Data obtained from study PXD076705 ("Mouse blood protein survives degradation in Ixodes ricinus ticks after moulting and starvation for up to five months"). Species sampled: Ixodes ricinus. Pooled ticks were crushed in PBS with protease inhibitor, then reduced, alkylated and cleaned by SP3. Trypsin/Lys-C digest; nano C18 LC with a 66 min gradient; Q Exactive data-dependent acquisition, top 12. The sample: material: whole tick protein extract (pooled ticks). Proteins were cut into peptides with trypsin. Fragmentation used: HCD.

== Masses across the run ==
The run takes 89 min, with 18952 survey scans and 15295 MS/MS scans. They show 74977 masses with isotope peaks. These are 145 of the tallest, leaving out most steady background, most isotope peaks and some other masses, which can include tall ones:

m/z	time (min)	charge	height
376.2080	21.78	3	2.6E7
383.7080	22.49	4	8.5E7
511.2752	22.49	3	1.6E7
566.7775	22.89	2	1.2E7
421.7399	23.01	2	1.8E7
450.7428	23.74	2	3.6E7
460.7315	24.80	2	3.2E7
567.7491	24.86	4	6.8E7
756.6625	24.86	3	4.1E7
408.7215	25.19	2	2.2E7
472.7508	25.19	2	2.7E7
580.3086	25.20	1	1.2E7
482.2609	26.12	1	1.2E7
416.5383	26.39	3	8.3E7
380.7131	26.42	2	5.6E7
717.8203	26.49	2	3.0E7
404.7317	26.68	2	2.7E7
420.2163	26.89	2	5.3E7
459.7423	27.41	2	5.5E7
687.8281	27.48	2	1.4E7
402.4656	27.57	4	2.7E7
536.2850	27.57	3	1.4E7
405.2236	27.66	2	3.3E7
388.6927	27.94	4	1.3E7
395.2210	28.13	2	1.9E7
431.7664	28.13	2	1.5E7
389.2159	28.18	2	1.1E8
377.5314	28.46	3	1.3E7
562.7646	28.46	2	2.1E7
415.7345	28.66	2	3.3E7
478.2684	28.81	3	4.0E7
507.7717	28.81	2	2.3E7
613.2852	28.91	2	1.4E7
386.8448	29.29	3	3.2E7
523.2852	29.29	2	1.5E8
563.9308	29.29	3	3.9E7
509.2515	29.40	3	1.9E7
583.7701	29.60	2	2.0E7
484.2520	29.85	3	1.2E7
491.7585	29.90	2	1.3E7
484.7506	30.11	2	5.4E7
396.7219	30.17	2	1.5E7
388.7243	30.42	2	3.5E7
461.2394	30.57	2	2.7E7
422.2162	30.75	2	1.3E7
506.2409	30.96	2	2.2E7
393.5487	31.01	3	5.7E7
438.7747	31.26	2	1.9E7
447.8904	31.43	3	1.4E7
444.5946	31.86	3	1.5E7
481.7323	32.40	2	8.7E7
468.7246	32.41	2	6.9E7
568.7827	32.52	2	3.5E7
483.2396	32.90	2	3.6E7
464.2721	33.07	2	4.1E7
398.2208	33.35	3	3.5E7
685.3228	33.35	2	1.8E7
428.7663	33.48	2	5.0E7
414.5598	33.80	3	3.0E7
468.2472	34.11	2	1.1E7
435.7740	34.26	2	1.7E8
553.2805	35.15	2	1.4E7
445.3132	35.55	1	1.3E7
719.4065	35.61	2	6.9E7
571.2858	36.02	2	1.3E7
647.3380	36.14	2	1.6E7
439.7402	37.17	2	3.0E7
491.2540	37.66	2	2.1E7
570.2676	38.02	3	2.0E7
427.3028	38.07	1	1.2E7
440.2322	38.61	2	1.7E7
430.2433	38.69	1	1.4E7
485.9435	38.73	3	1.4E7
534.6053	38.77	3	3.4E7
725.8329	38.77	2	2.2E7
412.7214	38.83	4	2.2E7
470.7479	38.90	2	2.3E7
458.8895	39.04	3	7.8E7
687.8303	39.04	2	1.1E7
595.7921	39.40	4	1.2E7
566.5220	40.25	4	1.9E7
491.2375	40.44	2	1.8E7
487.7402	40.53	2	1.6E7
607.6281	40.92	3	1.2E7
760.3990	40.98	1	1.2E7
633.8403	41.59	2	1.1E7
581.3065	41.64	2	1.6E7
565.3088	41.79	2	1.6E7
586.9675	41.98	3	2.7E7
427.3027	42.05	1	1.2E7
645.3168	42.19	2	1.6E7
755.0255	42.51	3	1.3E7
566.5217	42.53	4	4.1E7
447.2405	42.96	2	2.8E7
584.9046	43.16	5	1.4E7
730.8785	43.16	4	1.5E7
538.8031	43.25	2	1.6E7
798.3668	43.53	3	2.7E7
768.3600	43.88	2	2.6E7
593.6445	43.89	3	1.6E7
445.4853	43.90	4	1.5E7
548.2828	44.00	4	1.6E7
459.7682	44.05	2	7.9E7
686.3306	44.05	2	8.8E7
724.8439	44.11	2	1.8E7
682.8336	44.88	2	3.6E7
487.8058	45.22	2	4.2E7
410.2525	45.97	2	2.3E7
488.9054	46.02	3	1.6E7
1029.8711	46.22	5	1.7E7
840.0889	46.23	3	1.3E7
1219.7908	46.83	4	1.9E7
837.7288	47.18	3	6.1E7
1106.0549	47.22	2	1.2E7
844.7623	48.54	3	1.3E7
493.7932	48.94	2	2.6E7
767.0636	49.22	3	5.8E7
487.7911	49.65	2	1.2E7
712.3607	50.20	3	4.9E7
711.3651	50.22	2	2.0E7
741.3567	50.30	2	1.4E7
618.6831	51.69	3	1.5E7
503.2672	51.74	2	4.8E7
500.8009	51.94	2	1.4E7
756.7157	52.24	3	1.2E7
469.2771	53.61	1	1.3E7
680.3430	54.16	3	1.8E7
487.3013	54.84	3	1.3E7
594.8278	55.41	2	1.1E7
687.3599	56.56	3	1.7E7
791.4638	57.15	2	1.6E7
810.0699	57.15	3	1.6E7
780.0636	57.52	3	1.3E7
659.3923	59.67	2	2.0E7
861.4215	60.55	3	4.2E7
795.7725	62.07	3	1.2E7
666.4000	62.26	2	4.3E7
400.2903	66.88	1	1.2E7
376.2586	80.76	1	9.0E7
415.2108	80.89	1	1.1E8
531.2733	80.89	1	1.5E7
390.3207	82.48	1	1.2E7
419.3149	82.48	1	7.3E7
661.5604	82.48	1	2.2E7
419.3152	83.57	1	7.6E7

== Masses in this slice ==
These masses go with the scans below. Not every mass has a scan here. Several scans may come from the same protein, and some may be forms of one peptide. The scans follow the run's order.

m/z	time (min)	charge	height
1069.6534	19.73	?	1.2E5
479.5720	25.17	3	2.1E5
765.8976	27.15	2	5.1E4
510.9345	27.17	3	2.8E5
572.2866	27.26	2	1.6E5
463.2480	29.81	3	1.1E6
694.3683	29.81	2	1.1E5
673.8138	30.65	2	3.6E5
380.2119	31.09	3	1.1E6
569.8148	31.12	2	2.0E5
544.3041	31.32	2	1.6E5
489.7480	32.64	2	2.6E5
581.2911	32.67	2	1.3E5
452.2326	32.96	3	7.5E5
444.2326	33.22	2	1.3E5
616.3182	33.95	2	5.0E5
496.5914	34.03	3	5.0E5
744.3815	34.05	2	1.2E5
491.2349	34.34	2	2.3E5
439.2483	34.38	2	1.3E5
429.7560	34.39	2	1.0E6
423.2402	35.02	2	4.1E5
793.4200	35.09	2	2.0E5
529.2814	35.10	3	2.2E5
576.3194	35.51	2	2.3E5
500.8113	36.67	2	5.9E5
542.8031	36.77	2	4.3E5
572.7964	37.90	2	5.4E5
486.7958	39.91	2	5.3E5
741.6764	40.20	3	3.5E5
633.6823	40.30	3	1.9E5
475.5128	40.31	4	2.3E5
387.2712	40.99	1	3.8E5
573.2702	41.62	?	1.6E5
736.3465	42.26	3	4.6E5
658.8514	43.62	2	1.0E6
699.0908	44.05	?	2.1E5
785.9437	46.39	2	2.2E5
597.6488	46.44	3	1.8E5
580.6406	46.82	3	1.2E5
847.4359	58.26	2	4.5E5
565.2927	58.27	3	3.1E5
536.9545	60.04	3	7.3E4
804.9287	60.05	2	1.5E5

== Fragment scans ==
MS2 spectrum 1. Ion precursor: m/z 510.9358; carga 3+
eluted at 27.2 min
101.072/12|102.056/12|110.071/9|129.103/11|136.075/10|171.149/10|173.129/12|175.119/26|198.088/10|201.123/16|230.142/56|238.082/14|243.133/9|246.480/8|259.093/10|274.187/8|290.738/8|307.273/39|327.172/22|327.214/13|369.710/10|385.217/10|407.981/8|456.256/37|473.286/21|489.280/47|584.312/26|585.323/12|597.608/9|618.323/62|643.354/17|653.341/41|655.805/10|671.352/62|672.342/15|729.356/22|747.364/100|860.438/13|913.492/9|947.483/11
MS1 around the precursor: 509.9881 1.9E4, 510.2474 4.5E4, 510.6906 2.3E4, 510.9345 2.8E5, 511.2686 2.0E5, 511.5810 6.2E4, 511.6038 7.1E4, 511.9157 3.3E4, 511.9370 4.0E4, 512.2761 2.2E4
Ranking:
* RVAEQSLEESQVR	very strong
Interpreted peaks: 101.07 (imm. Q); 102.06 (imm. E); 173.13 (internal SL-CO); 175.12 (y1); 201.12 (internal SL); 243.13 (internal LE); 259.09 (internal EE); 274.19 (y2); 327.17 (b6-H2O^2); 327.21 (b3); 385.22 (y3-NH3); 456.26 (b4); 489.28 (y4); 584.31 (b5); 618.32 (y5); 643.35 (a6); 653.34 (b6-H2O); 671.35 (b6); 729.36 (y6-H2O); 747.36 (y6); 860.44 (y7); 913.49 (b8); 947.48 (y8)

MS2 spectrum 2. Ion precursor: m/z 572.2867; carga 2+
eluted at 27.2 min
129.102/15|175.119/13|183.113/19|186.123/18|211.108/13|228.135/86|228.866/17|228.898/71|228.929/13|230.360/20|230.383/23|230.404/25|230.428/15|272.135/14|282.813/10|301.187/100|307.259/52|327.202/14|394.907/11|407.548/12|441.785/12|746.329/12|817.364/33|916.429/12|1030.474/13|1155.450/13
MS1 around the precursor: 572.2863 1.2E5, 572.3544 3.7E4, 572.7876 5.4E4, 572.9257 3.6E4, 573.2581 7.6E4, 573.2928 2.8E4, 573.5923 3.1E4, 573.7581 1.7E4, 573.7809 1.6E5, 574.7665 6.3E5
Ranking:
* INVADNTDPGK	very strong
Interpreted peaks: 129.10 (y1-H2O); 186.12 (y2-H2O); 211.11 (b2-NH3); 228.14 (b2); 301.19 (y3); 327.20 (b3); 746.33 (y7); 817.36 (y8); 916.43 (y9); 1030.47 (y10)

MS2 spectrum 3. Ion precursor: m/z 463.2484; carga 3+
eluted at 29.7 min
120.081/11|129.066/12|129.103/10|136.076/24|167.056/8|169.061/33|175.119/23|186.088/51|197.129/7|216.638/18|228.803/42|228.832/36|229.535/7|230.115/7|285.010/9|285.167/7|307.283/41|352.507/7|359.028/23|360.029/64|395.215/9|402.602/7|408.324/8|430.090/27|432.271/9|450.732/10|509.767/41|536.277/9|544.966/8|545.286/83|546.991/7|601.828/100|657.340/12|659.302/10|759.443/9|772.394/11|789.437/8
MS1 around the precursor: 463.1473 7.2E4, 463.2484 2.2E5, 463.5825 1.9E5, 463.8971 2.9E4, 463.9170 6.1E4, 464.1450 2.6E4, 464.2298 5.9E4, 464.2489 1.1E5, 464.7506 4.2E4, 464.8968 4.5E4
Ranking:
* GQLATQLEDTRR	very strong
Interpreted peaks: 169.06 (b2-NH3); 175.12 (y1); 186.09 (b2); 216.64 (y3^2); 230.12 (internal TQ); 395.22 (y6^2); 432.27 (y3); 450.73 (y7-NH3^2); 509.77 (y8^2); 536.28 (y9-H2O^2); 545.29 (y9^2); 601.83 (y10^2); 657.34 (y11-NH3^2); 772.39 (y6-NH3)

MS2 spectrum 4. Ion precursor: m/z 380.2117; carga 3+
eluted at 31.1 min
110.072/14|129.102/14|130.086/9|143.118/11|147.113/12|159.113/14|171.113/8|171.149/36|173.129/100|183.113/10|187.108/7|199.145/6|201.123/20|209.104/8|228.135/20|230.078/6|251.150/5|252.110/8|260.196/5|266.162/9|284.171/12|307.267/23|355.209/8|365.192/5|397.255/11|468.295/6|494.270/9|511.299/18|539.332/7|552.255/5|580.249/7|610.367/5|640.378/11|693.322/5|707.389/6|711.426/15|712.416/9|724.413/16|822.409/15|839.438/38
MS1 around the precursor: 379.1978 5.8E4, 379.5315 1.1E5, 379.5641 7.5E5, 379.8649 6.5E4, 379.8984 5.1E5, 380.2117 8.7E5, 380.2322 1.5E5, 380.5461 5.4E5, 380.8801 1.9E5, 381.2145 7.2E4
Ranking:
* VSLDNVNHLK	very strong
Interpreted peaks: 110.07 (imm. H); 129.10 (y1-H2O); 130.09 (y1-NH3); 147.11 (y1); 159.11 (a2); 187.11 (b2); 260.20 (y2); 365.19 (internal NHL); 397.26 (y3); 494.27 (y4-NH3); 511.30 (y4); 610.37 (y5); 707.39 (y6-NH3); 724.41 (y6); 822.41 (y7-NH3); 839.44 (y7)

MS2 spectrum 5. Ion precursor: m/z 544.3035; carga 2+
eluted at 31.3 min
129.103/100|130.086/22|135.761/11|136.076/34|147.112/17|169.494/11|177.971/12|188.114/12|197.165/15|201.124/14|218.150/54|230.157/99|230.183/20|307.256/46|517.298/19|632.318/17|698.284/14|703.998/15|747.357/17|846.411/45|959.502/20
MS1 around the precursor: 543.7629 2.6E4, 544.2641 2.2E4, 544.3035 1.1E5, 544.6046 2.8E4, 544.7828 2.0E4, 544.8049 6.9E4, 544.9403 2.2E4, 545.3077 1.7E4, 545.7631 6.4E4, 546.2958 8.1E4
Ranking:
* KLVDDLADAK	very strong
Interpreted peaks: 129.10 (y1-H2O); 130.09 (y1-NH3); 147.11 (y1); 201.12 (y2-NH3); 218.15 (y2); 517.30 (y5); 632.32 (y6); 747.36 (y7); 846.41 (y8); 959.50 (y9)

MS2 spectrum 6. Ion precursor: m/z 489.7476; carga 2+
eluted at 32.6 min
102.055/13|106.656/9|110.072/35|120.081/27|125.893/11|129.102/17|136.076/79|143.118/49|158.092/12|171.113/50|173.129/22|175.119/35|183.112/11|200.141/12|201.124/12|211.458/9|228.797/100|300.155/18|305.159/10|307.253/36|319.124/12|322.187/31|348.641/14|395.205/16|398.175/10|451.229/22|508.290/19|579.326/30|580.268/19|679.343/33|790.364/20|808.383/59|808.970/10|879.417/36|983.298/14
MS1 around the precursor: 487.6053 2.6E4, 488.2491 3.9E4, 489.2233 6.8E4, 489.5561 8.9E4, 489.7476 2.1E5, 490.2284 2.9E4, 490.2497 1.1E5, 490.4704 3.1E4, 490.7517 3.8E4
Ranking:
* VAEVEEFR	very strong
Interpreted peaks: 102.06 (imm. E); 120.08 (imm. F); 143.12 (a2); 158.09 (y1-NH3); 171.11 (b2); 175.12 (y1); 300.16 (b3); 305.16 (y2-NH3); 322.19 (y2); 451.23 (y3); 580.27 (y4); 679.34 (y5); 808.38 (y6); 879.42 (y7)

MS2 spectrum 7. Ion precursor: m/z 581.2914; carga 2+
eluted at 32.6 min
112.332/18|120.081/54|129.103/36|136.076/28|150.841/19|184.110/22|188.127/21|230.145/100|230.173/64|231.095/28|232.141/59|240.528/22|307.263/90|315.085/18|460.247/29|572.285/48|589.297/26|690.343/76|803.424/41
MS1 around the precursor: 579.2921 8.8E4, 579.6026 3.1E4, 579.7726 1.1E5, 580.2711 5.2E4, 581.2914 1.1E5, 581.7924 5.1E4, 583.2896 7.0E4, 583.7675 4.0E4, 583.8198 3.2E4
Ranking:
* QTEITEIDGR	very strong
Interpreted peaks: 232.14 (y2); 460.25 (y4); 572.29 (p-H2O^2); 589.30 (y5); 690.34 (y6); 803.42 (y7)

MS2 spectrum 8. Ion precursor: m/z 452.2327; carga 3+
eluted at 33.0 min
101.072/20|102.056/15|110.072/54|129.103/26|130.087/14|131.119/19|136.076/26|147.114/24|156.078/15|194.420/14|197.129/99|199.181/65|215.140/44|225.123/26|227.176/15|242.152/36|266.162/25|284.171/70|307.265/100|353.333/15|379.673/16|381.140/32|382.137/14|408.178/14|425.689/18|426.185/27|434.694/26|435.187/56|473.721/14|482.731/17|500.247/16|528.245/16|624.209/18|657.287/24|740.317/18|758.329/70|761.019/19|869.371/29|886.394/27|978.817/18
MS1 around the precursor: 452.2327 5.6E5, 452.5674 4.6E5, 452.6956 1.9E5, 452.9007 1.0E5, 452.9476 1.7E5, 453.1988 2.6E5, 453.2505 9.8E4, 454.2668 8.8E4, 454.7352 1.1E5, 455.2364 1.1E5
Ranking:
* ELLLQTEEDHK	very strong
Interpreted peaks: 101.07 (imm. Q); 102.06 (a1); 110.07 (imm. H); 129.10 (y1-H2O); 130.09 (y1-NH3); 147.11 (y1); 199.18 (internal LL-CO); 215.14 (a2); 225.12 (b2-H2O); 227.18 (internal LL); 242.15 (internal LQ); 266.16 (y2-H2O); 284.17 (y2); 379.67 (y6^2); 382.14 (internal EDH); 434.69 (y7-H2O^2); 435.19 (y7-NH3^2); 500.25 (y8^2); 528.25 (y4); 657.29 (y5); 740.32 (y6-H2O); 758.33 (y6); 869.37 (y7-NH3); 886.39 (y7)

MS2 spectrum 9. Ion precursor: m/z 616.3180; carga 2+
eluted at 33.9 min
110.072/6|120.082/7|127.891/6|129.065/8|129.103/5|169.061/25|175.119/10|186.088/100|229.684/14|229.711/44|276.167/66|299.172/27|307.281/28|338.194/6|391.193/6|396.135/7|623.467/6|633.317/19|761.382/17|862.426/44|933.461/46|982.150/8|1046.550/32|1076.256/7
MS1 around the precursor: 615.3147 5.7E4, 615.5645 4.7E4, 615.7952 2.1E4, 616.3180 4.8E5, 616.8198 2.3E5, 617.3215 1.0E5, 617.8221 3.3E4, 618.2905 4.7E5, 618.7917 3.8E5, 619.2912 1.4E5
Relative to scan 3, the neutral mass is about 156.10 Da lighter. The peaks in common include that scan's b2 and y1. Moved by the same mass: that scan's y3 to 276.17 (y2 here).
Ranking:
* GQLATQLEDTR	very strong
Interpreted peaks: 169.06 (b2-NH3); 175.12 (y1); 186.09 (b2); 276.17 (y2); 299.17 (b3); 391.19 (y3); 633.32 (y5); 761.38 (y6); 862.43 (y7); 933.46 (y8); 1046.55 (y9)

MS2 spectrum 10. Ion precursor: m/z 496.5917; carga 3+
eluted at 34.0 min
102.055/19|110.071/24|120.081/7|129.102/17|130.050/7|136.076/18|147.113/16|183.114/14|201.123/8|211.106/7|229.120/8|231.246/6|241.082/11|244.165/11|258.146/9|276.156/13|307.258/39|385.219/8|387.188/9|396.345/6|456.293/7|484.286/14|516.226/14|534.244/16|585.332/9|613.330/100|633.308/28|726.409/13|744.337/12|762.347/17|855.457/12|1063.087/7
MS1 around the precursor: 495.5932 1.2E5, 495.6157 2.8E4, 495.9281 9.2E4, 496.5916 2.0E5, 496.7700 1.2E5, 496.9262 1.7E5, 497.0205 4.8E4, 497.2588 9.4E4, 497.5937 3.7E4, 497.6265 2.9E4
Ranking:
* IRDVEIEVEEEK	very strong
Interpreted peaks: 102.06 (imm. E); 129.10 (y1-H2O); 147.11 (y1); 258.15 (y2-H2O); 276.16 (y2); 385.22 (b3); 387.19 (y3-H2O); 456.29 (a4); 484.29 (b4); 516.23 (y4-H2O); 534.24 (y4); 585.33 (a5); 613.33 (b5); 633.31 (y5); 726.41 (b6); 744.34 (y6-H2O); 762.35 (y6); 855.46 (b7)

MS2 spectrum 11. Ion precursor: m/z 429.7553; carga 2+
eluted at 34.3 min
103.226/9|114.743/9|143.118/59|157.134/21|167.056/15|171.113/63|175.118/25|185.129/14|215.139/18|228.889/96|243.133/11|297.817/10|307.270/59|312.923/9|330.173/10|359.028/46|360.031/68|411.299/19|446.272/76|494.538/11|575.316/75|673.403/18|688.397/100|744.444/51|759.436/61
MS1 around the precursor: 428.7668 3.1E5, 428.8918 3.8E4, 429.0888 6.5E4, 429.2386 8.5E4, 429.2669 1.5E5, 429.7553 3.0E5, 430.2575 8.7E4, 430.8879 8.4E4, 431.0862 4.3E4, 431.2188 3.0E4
Ranking:
* VALESALR	very strong
Interpreted peaks: 143.12 (a2); 157.13 (internal AL-CO); 171.11 (b2); 175.12 (y1); 185.13 (internal AL); 215.14 (internal LE-CO); 243.13 (internal LE); 446.27 (y4); 575.32 (y5); 688.40 (y6); 759.44 (y7)

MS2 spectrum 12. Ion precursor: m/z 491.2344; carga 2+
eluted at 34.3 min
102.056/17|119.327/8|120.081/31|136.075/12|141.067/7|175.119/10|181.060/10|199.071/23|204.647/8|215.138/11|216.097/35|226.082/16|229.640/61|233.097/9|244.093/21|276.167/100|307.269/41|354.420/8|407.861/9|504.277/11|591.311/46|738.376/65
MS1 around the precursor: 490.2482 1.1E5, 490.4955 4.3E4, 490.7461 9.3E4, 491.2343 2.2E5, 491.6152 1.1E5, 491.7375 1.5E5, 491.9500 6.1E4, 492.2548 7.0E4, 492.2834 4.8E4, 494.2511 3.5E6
Ranking:
* NEFSIDTR	very strong
Interpreted peaks: 102.06 (imm. E); 120.08 (imm. F); 175.12 (y1); 216.10 (a2); 226.08 (b2-H2O); 244.09 (b2); 276.17 (y2); 504.28 (y4); 591.31 (y5); 738.38 (y6)

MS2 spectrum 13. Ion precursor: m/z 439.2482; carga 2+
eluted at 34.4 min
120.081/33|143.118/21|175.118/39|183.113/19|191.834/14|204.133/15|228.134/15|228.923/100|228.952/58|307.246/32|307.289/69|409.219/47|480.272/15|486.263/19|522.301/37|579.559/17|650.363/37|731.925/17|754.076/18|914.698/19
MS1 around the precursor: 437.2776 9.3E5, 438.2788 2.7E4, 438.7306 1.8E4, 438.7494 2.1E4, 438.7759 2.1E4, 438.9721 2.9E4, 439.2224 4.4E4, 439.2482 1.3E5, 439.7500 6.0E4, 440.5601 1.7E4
Ranking:
* LNQLFSR	moderate
Interpreted peaks: 120.08 (imm. F); 175.12 (y1); 228.13 (b2); 409.22 (y3); 522.30 (y4); 650.36 (y5)

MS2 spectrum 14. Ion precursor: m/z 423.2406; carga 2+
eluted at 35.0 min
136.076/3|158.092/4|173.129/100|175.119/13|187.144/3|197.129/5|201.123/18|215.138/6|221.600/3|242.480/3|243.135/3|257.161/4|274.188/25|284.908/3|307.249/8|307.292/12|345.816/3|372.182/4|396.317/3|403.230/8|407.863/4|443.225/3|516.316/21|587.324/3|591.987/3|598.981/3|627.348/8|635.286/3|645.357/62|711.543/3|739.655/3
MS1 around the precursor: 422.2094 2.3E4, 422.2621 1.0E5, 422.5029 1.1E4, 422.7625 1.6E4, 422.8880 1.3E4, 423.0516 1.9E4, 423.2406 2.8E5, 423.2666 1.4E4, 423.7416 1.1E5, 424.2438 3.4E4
Ranking:
* SLEIEVR	very strong
Interpreted peaks: 158.09 (y1-NH3); 173.13 (a2); 175.12 (y1); 201.12 (b2); 215.14 (internal LE-CO); 243.14 (internal LE); 257.16 (y2-NH3); 274.19 (y2); 403.23 (y3); 516.32 (y4); 627.35 (y5-H2O); 645.36 (y5)

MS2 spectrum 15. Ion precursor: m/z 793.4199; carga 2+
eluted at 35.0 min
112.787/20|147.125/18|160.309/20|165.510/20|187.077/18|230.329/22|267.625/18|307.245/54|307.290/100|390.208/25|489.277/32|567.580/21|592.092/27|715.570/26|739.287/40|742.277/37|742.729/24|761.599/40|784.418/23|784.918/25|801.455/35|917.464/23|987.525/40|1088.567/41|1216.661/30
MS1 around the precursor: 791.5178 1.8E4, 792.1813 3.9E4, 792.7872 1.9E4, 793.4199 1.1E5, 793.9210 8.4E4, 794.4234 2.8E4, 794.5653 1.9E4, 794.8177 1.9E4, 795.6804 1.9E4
Ranking:
* QLQQTADQLAVSQR	strong
Interpreted peaks: 390.21 (y3); 489.28 (y4); 784.42 (p-H2O^2); 784.92 (p-H2O^2+i); 801.46 (y7); 987.53 (y9); 1088.57 (y10)

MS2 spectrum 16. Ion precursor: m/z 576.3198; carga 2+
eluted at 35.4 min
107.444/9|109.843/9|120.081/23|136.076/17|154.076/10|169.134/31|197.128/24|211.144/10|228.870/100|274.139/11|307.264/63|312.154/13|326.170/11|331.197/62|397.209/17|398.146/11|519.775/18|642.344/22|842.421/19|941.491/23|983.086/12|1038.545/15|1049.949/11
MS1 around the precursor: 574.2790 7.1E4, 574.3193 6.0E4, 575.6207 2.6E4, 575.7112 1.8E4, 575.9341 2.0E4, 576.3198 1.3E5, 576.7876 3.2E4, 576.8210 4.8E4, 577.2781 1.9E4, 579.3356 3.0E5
Ranking:
* IPVEAPVDPSK	very strong
Interpreted peaks: 211.14 (b2); 312.15 (internal PVD); 326.17 (internal PVE); 331.20 (y3); 397.21 (internal PVEA); 519.78 (y10^2); 642.34 (y6); 842.42 (y8); 941.49 (y9); 1038.55 (y10)

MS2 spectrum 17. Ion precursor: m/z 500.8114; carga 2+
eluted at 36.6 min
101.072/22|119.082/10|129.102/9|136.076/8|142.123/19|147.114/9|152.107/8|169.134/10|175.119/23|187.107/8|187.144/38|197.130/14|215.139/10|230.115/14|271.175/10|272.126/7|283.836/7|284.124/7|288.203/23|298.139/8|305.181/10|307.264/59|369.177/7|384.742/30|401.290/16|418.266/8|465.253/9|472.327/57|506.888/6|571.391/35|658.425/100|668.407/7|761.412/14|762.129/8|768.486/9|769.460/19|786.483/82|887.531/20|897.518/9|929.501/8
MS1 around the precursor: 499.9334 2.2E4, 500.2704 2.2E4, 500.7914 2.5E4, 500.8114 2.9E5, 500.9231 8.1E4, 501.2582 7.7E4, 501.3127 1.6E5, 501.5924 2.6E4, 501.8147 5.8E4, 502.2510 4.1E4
Ranking:
* LTQSVAILR	very strong
Interpreted peaks: 101.07 (imm. Q); 175.12 (y1); 187.11 (internal SV); 187.14 (a2); 197.13 (b2-H2O); 215.14 (b2); 230.12 (internal TQ); 271.18 (y2-NH3); 288.20 (y2); 384.74 (y7-H2O^2); 401.29 (y3); 472.33 (y4); 571.39 (y5); 658.43 (y6); 769.46 (y7-NH3); 786.48 (y7); 887.53 (y8)

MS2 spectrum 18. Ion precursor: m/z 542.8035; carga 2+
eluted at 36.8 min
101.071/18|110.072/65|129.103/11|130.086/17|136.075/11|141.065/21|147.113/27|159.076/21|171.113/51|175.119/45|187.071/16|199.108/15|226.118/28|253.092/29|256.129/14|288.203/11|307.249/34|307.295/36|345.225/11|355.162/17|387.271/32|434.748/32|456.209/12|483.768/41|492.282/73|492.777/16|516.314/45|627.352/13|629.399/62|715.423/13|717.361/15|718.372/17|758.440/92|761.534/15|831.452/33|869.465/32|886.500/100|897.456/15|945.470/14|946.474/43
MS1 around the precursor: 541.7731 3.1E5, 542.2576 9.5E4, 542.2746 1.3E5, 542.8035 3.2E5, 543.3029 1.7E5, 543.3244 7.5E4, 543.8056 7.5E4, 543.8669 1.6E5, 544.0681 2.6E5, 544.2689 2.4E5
Ranking:
* TPQELEVIR	very strong
Interpreted peaks: 101.07 (imm. Q); 171.11 (a2); 175.12 (y1); 199.11 (b2); 226.12 (internal PQ); 288.20 (y2); 355.16 (internal PQE); 387.27 (y3); 434.75 (y7-H2O^2); 456.21 (b4); 483.77 (y8-NH3^2); 492.28 (y8^2); 516.31 (y4); 629.40 (y5); 758.44 (y6); 886.50 (y7)

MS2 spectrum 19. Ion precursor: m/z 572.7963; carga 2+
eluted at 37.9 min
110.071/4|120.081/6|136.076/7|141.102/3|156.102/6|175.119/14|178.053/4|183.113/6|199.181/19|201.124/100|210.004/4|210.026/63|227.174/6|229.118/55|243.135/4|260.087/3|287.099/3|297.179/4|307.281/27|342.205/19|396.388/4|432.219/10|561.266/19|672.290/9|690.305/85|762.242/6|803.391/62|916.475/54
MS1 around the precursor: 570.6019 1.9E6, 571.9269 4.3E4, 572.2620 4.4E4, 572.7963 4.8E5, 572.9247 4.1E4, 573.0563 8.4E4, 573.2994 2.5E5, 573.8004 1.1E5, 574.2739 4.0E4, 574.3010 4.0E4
Ranking:
* DILIEEQER	very strong
Interpreted peaks: 175.12 (y1); 199.18 (internal IL-CO); 201.12 (a2); 227.17 (internal IL); 229.12 (b2); 243.14 (internal IE); 342.21 (b3); 432.22 (y3); 561.27 (y4); 672.29 (y5-H2O); 690.31 (y5); 803.39 (y6); 916.48 (y7)

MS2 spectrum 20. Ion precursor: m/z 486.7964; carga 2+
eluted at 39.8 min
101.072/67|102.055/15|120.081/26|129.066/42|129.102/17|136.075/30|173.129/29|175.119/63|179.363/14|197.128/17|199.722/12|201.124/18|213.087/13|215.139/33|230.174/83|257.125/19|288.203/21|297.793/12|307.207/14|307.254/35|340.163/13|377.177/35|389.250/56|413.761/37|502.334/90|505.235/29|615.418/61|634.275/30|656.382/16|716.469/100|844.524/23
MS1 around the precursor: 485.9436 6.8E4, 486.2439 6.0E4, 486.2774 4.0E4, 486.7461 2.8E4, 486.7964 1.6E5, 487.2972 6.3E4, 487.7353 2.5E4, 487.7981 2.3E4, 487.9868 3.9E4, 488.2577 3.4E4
Ranking:
* GAQTLLTLR	very strong
Interpreted peaks: 101.07 (a2); 129.07 (b2); 175.12 (y1); 197.13 (internal TL-H2O); 215.14 (internal TL); 257.13 (b3); 288.20 (y2); 340.16 (b4-H2O); 389.25 (y3); 413.76 (y7-H2O^2); 502.33 (y4); 615.42 (y5); 716.47 (y6); 844.52 (y7)

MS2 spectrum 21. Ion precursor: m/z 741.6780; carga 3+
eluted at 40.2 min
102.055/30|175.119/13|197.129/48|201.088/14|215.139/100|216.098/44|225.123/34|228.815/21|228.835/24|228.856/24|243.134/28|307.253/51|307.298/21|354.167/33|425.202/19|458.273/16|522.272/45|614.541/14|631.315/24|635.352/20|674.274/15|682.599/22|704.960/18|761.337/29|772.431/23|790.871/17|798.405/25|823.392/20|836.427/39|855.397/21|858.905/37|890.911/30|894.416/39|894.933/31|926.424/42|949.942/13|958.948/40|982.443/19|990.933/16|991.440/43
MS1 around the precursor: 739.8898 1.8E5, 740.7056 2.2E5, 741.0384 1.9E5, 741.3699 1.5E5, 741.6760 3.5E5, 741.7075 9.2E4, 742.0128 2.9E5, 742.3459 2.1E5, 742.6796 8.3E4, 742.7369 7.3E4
Ranking:
* ELEAAEDRADSAESNLSM(+15.99)IR	strong
Interpreted peaks: 102.06 (a1); 175.12 (y1); 201.09 (internal EA); 215.14 (a2); 225.12 (b2-H2O); 243.13 (b2); 354.17 (b3-H2O); 425.20 (b4-H2O); 458.27 (y4-CH4SO); 522.27 (y4); 635.35 (y5); 772.43 (y7-CH4SO); 790.87 (y14^2); 823.39 (y15-CH4SO^2); 836.43 (y7); 855.40 (y15^2); 890.91 (y16^2); 926.42 (y17^2); 958.95 (y18-CH4SO^2); 982.44 (y18-NH3^2); 990.93 (y18^2)

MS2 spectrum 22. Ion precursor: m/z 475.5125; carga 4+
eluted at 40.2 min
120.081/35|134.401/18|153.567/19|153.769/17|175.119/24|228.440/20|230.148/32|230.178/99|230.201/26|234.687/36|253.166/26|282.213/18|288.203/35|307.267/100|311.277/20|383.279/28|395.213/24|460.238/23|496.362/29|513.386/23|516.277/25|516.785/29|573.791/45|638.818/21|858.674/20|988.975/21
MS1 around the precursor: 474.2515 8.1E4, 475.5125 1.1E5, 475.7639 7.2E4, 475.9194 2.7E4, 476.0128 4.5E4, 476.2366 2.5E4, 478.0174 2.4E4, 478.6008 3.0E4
Ranking:
* LRLLQEDLESERELR	very strong
Interpreted peaks: 175.12 (y1); 253.17 (b2-NH3); 288.20 (y2); 383.28 (b3); 395.21 (y6^2); 496.36 (b4); 516.28 (y8^2); 573.79 (y9^2)

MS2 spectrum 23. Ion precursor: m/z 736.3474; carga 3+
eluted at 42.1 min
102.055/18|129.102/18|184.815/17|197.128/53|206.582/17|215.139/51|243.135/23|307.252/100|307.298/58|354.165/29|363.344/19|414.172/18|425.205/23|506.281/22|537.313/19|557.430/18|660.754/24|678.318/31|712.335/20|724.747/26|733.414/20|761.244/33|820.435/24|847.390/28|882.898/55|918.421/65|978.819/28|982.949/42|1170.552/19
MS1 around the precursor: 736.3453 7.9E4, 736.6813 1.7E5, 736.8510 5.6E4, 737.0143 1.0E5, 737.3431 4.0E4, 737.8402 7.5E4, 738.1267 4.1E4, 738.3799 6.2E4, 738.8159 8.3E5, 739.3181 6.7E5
Against scan 21, this peptide measures about 15.99 Da lighter. The peaks in common include scan 21's b2. Shifted by that mass, divided by the ion's charge: scan 21's y4 to 506.28, y7 to 820.44, y15^2 to 847.39, y16^2 to 882.90, y17^2 to 918.42.
Ranking:
* ELEAAEDRADSAESNLSMIR	strong
Interpreted peaks: 102.06 (a1); 215.14 (a2); 243.14 (b2); 354.17 (b3-H2O); 425.21 (b4-H2O); 506.28 (y4); 733.41 (y6); 820.44 (y7); 847.39 (y15^2); 882.90 (y16^2); 918.42 (y17^2); 982.95 (y18^2)

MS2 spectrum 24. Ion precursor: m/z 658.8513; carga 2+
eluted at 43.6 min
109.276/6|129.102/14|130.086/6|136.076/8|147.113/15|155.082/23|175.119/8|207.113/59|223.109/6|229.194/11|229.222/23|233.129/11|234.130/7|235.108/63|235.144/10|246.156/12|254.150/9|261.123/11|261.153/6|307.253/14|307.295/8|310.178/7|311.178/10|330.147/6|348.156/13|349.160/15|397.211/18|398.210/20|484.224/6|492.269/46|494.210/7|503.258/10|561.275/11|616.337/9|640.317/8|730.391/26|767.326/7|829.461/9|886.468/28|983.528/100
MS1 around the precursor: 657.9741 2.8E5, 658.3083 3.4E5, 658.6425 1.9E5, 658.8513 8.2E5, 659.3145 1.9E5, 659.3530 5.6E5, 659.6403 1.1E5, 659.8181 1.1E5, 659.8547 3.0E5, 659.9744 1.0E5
Ranking:
* SFVPGVNLQEAR	very strong
Interpreted peaks: 155.08 (internal PG); 175.12 (y1); 207.11 (a2); 235.11 (b2); 246.16 (y2); 254.15 (internal VPG); 492.27 (y9^2); 503.26 (y4); 616.34 (y5); 730.39 (y6); 829.46 (y7); 886.47 (y8); 983.53 (y9)

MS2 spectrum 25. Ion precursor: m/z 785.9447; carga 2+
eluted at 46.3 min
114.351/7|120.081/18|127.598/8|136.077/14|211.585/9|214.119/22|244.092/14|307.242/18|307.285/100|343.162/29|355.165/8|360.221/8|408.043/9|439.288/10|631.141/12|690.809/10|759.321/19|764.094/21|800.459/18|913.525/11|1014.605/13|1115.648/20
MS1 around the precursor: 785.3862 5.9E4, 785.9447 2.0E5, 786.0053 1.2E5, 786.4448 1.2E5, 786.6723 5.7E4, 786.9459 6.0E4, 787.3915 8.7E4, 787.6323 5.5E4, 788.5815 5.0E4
Ranking:
* VNELTTINVNIAAAK	strong
Interpreted peaks: 214.12 (b2); 343.16 (b3); 360.22 (y4); 800.46 (y8); 1014.61 (y10); 1115.65 (y11)

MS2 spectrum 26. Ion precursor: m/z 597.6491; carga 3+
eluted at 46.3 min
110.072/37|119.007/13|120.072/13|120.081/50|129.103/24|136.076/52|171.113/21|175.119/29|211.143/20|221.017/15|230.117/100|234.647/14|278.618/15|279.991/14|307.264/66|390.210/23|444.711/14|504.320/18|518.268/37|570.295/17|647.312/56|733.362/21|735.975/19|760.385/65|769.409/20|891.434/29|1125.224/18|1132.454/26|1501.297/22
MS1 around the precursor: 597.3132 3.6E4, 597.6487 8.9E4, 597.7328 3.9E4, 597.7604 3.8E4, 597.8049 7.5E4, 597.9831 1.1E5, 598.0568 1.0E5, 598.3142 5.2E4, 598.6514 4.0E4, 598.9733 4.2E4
Ranking:
* SKVEELTIMLEQSQR	strong
Interpreted peaks: 175.12 (y1); 390.21 (y3); 518.27 (y4); 647.31 (y5); 769.41 (b7-H2O); 891.43 (y7)

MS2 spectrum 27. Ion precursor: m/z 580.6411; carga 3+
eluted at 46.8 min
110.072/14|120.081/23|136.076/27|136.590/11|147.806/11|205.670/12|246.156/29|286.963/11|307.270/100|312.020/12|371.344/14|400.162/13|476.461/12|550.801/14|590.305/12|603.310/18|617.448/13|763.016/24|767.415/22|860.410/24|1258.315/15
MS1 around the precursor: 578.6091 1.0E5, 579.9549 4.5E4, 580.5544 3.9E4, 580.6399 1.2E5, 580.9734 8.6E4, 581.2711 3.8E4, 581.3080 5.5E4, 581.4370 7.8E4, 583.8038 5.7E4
Ranking:
* LFHQGALLGEALEDAR	strong
Interpreted peaks: 110.07 (imm. H); 120.08 (imm. F); 246.16 (y2); 603.31 (y5); 767.42 (b7); 860.41 (y8)

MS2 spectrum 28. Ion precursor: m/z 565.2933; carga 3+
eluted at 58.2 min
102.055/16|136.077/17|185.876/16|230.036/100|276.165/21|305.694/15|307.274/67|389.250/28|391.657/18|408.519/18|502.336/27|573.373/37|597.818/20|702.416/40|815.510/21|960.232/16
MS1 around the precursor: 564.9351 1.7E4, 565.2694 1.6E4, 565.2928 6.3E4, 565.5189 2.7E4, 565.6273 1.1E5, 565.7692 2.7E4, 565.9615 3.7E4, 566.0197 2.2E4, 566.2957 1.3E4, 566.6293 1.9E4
Ranking:
* ISEYEEQLEALLTR	strong
Interpreted peaks: 102.06 (imm. E); 136.08 (imm. Y); 276.17 (y2); 389.25 (y3); 502.34 (y4); 573.37 (y5); 702.42 (y6); 815.51 (y7)

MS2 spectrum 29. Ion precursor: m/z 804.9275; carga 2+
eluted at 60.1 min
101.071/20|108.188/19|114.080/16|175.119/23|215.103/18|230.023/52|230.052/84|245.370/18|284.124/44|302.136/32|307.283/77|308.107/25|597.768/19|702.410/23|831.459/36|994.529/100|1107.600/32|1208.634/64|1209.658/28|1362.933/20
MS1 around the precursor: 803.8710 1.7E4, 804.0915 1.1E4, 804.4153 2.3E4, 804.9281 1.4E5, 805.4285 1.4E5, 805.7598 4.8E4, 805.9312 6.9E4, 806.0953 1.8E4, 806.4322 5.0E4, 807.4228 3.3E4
Ranking:
* VDSVTLYETIAELR	very strong
Interpreted peaks: 175.12 (y1); 215.10 (b2); 284.12 (b3-H2O); 302.14 (b3); 702.41 (y6); 831.46 (y7); 994.53 (y8); 1107.60 (y9); 1208.63 (y10)

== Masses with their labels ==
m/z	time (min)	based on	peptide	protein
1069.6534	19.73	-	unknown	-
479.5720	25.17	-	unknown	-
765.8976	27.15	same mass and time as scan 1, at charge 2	RVAEQSLEESQVR	Putative myosin class ii heavy chain (V5H2W8)
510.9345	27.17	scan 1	RVAEQSLEESQVR	Putative myosin class ii heavy chain (V5H2W8)
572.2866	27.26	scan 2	INVADNTDPGK	Putative actin-binding cytoskeleton protein filamin (A0A6B0VGE8)
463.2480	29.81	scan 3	GQLATQLEDTRR	Putative myosin class ii heavy chain (V5H2W8)
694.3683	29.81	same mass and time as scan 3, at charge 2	GQLATQLEDTRR	Putative myosin class ii heavy chain (V5H2W8)
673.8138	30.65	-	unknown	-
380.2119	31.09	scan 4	VSLDNVNHLK	Putative myosin class ii heavy chain (V5H2W8)
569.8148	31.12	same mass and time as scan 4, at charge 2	VSLDNVNHLK	Putative myosin class ii heavy chain (V5H2W8)
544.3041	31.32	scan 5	KLVDDLADAK	Putative myosin class ii heavy chain (V5H2W8)
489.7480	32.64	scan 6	VAEVEEFR	Putative calpain-b (A0A6B0VGY4)
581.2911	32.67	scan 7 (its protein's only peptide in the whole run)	QTEITEIDGR	Putative nuclear envelope protein (A0A131Y0I2) (rests on one peptide)
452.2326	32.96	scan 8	ELLLQTEEDHK	Putative myosin class ii heavy chain (V5H2W8)
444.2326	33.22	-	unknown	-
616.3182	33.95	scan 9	GQLATQLEDTR	Putative myosin class ii heavy chain (V5H2W8)
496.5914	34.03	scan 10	IRDVEIEVEEEK	Putative myosin class ii heavy chain (V5H2W8)
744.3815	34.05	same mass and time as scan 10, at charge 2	IRDVEIEVEEEK	Putative myosin class ii heavy chain (V5H2W8)
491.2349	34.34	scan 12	NEFSIDTR	Putative actin-binding cytoskeleton protein filamin (A0A6B0VGE8)
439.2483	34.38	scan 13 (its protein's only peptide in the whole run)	LNQLFSR (uncertain)	Secreted protein (V5IDG9), if the peptide is right (rests on one peptide)
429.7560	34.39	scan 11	VALESALR	Putative myosin class ii heavy chain (V5H2W8)
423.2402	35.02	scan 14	SLEIEVR	Putative myosin class ii heavy chain (V5H2W8)
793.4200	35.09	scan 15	QLQQTADQLAVSQR	Putative myosin class ii heavy chain (V5H2W8)
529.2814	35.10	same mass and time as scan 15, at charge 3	QLQQTADQLAVSQR	Putative myosin class ii heavy chain (V5H2W8)
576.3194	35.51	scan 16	IPVEAPVDPSK	Putative actin-binding cytoskeleton protein filamin (A0A6B0VGE8)
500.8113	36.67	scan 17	LTQSVAILR	glutathione transferase (V5HS97)
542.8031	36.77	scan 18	TPQELEVIR	Xaa-Pro dipeptidase (V5HJJ8)
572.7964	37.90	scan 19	DILIEEQER	Putative myosin class ii heavy chain (V5H2W8)
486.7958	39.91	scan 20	GAQTLLTLR	Xaa-Pro dipeptidase (V5HJJ8)
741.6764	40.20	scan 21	ELEAAEDRADSAESNLSM(+15.99)IR	Putative myosin class ii heavy chain (V5H2W8)
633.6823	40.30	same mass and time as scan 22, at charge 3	LRLLQEDLESERELR	Putative myosin class ii heavy chain (V5H2W8)
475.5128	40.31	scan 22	LRLLQEDLESERELR	Putative myosin class ii heavy chain (V5H2W8)
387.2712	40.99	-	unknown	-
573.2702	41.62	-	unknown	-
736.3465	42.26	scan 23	ELEAAEDRADSAESNLSMIR	Putative myosin class ii heavy chain (V5H2W8)
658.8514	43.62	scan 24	SFVPGVNLQEAR	glutathione transferase (V5HS97)
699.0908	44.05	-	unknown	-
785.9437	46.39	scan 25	VNELTTINVNIAAAK	Putative myosin class ii heavy chain (V5H2W8)
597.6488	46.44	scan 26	SKVEELTIMLEQSQR	Putative myosin class ii heavy chain (V5H2W8)
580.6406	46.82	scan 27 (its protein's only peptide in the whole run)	LFHQGALLGEALEDAR	thioredoxin-disulfide reductase (NADPH) (A0A147BDZ7) (rests on one peptide)
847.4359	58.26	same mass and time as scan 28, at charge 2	ISEYEEQLEALLTR	Putative myosin class ii heavy chain (V5H2W8)
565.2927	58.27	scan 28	ISEYEEQLEALLTR	Putative myosin class ii heavy chain (V5H2W8)
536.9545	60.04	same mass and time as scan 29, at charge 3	VDSVTLYETIAELR	Xaa-Pro dipeptidase (V5HJJ8)
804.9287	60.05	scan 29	VDSVTLYETIAELR	Xaa-Pro dipeptidase (V5HJJ8)

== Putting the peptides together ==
- Scans 1, 3, 4, 5, 8, 9, 10, 11, 14, 15, 19, 21, 22, 23, 25, 26 and 28: 16 peptides of Putative myosin class ii heavy chain (V5H2W8). These scans cover residues 37-51, 218-239, 319-332, 380-394, 426-435, 586-599, 613-620, 623-650, 690-698, 708-714, 742-753, 772-782 and 825-844 of its 873 residues.
- Scans 2, 12 and 16: 3 peptides of Putative actin-binding cytoskeleton protein filamin (A0A6B0VGE8). These scans cover residues 777-787, 1063-1073 and 1661-1668 of its 2248 residues.
- Scans 17 and 24: 2 peptides of glutathione transferase (V5HS97). These scans cover residues 77-85 and 121-132 of its 227 residues.
- Scans 18, 20 and 29: 3 peptides of Xaa-Pro dipeptidase (V5HJJ8). These scans cover residues 140-148, 171-184 and 188-196 of its 487 residues.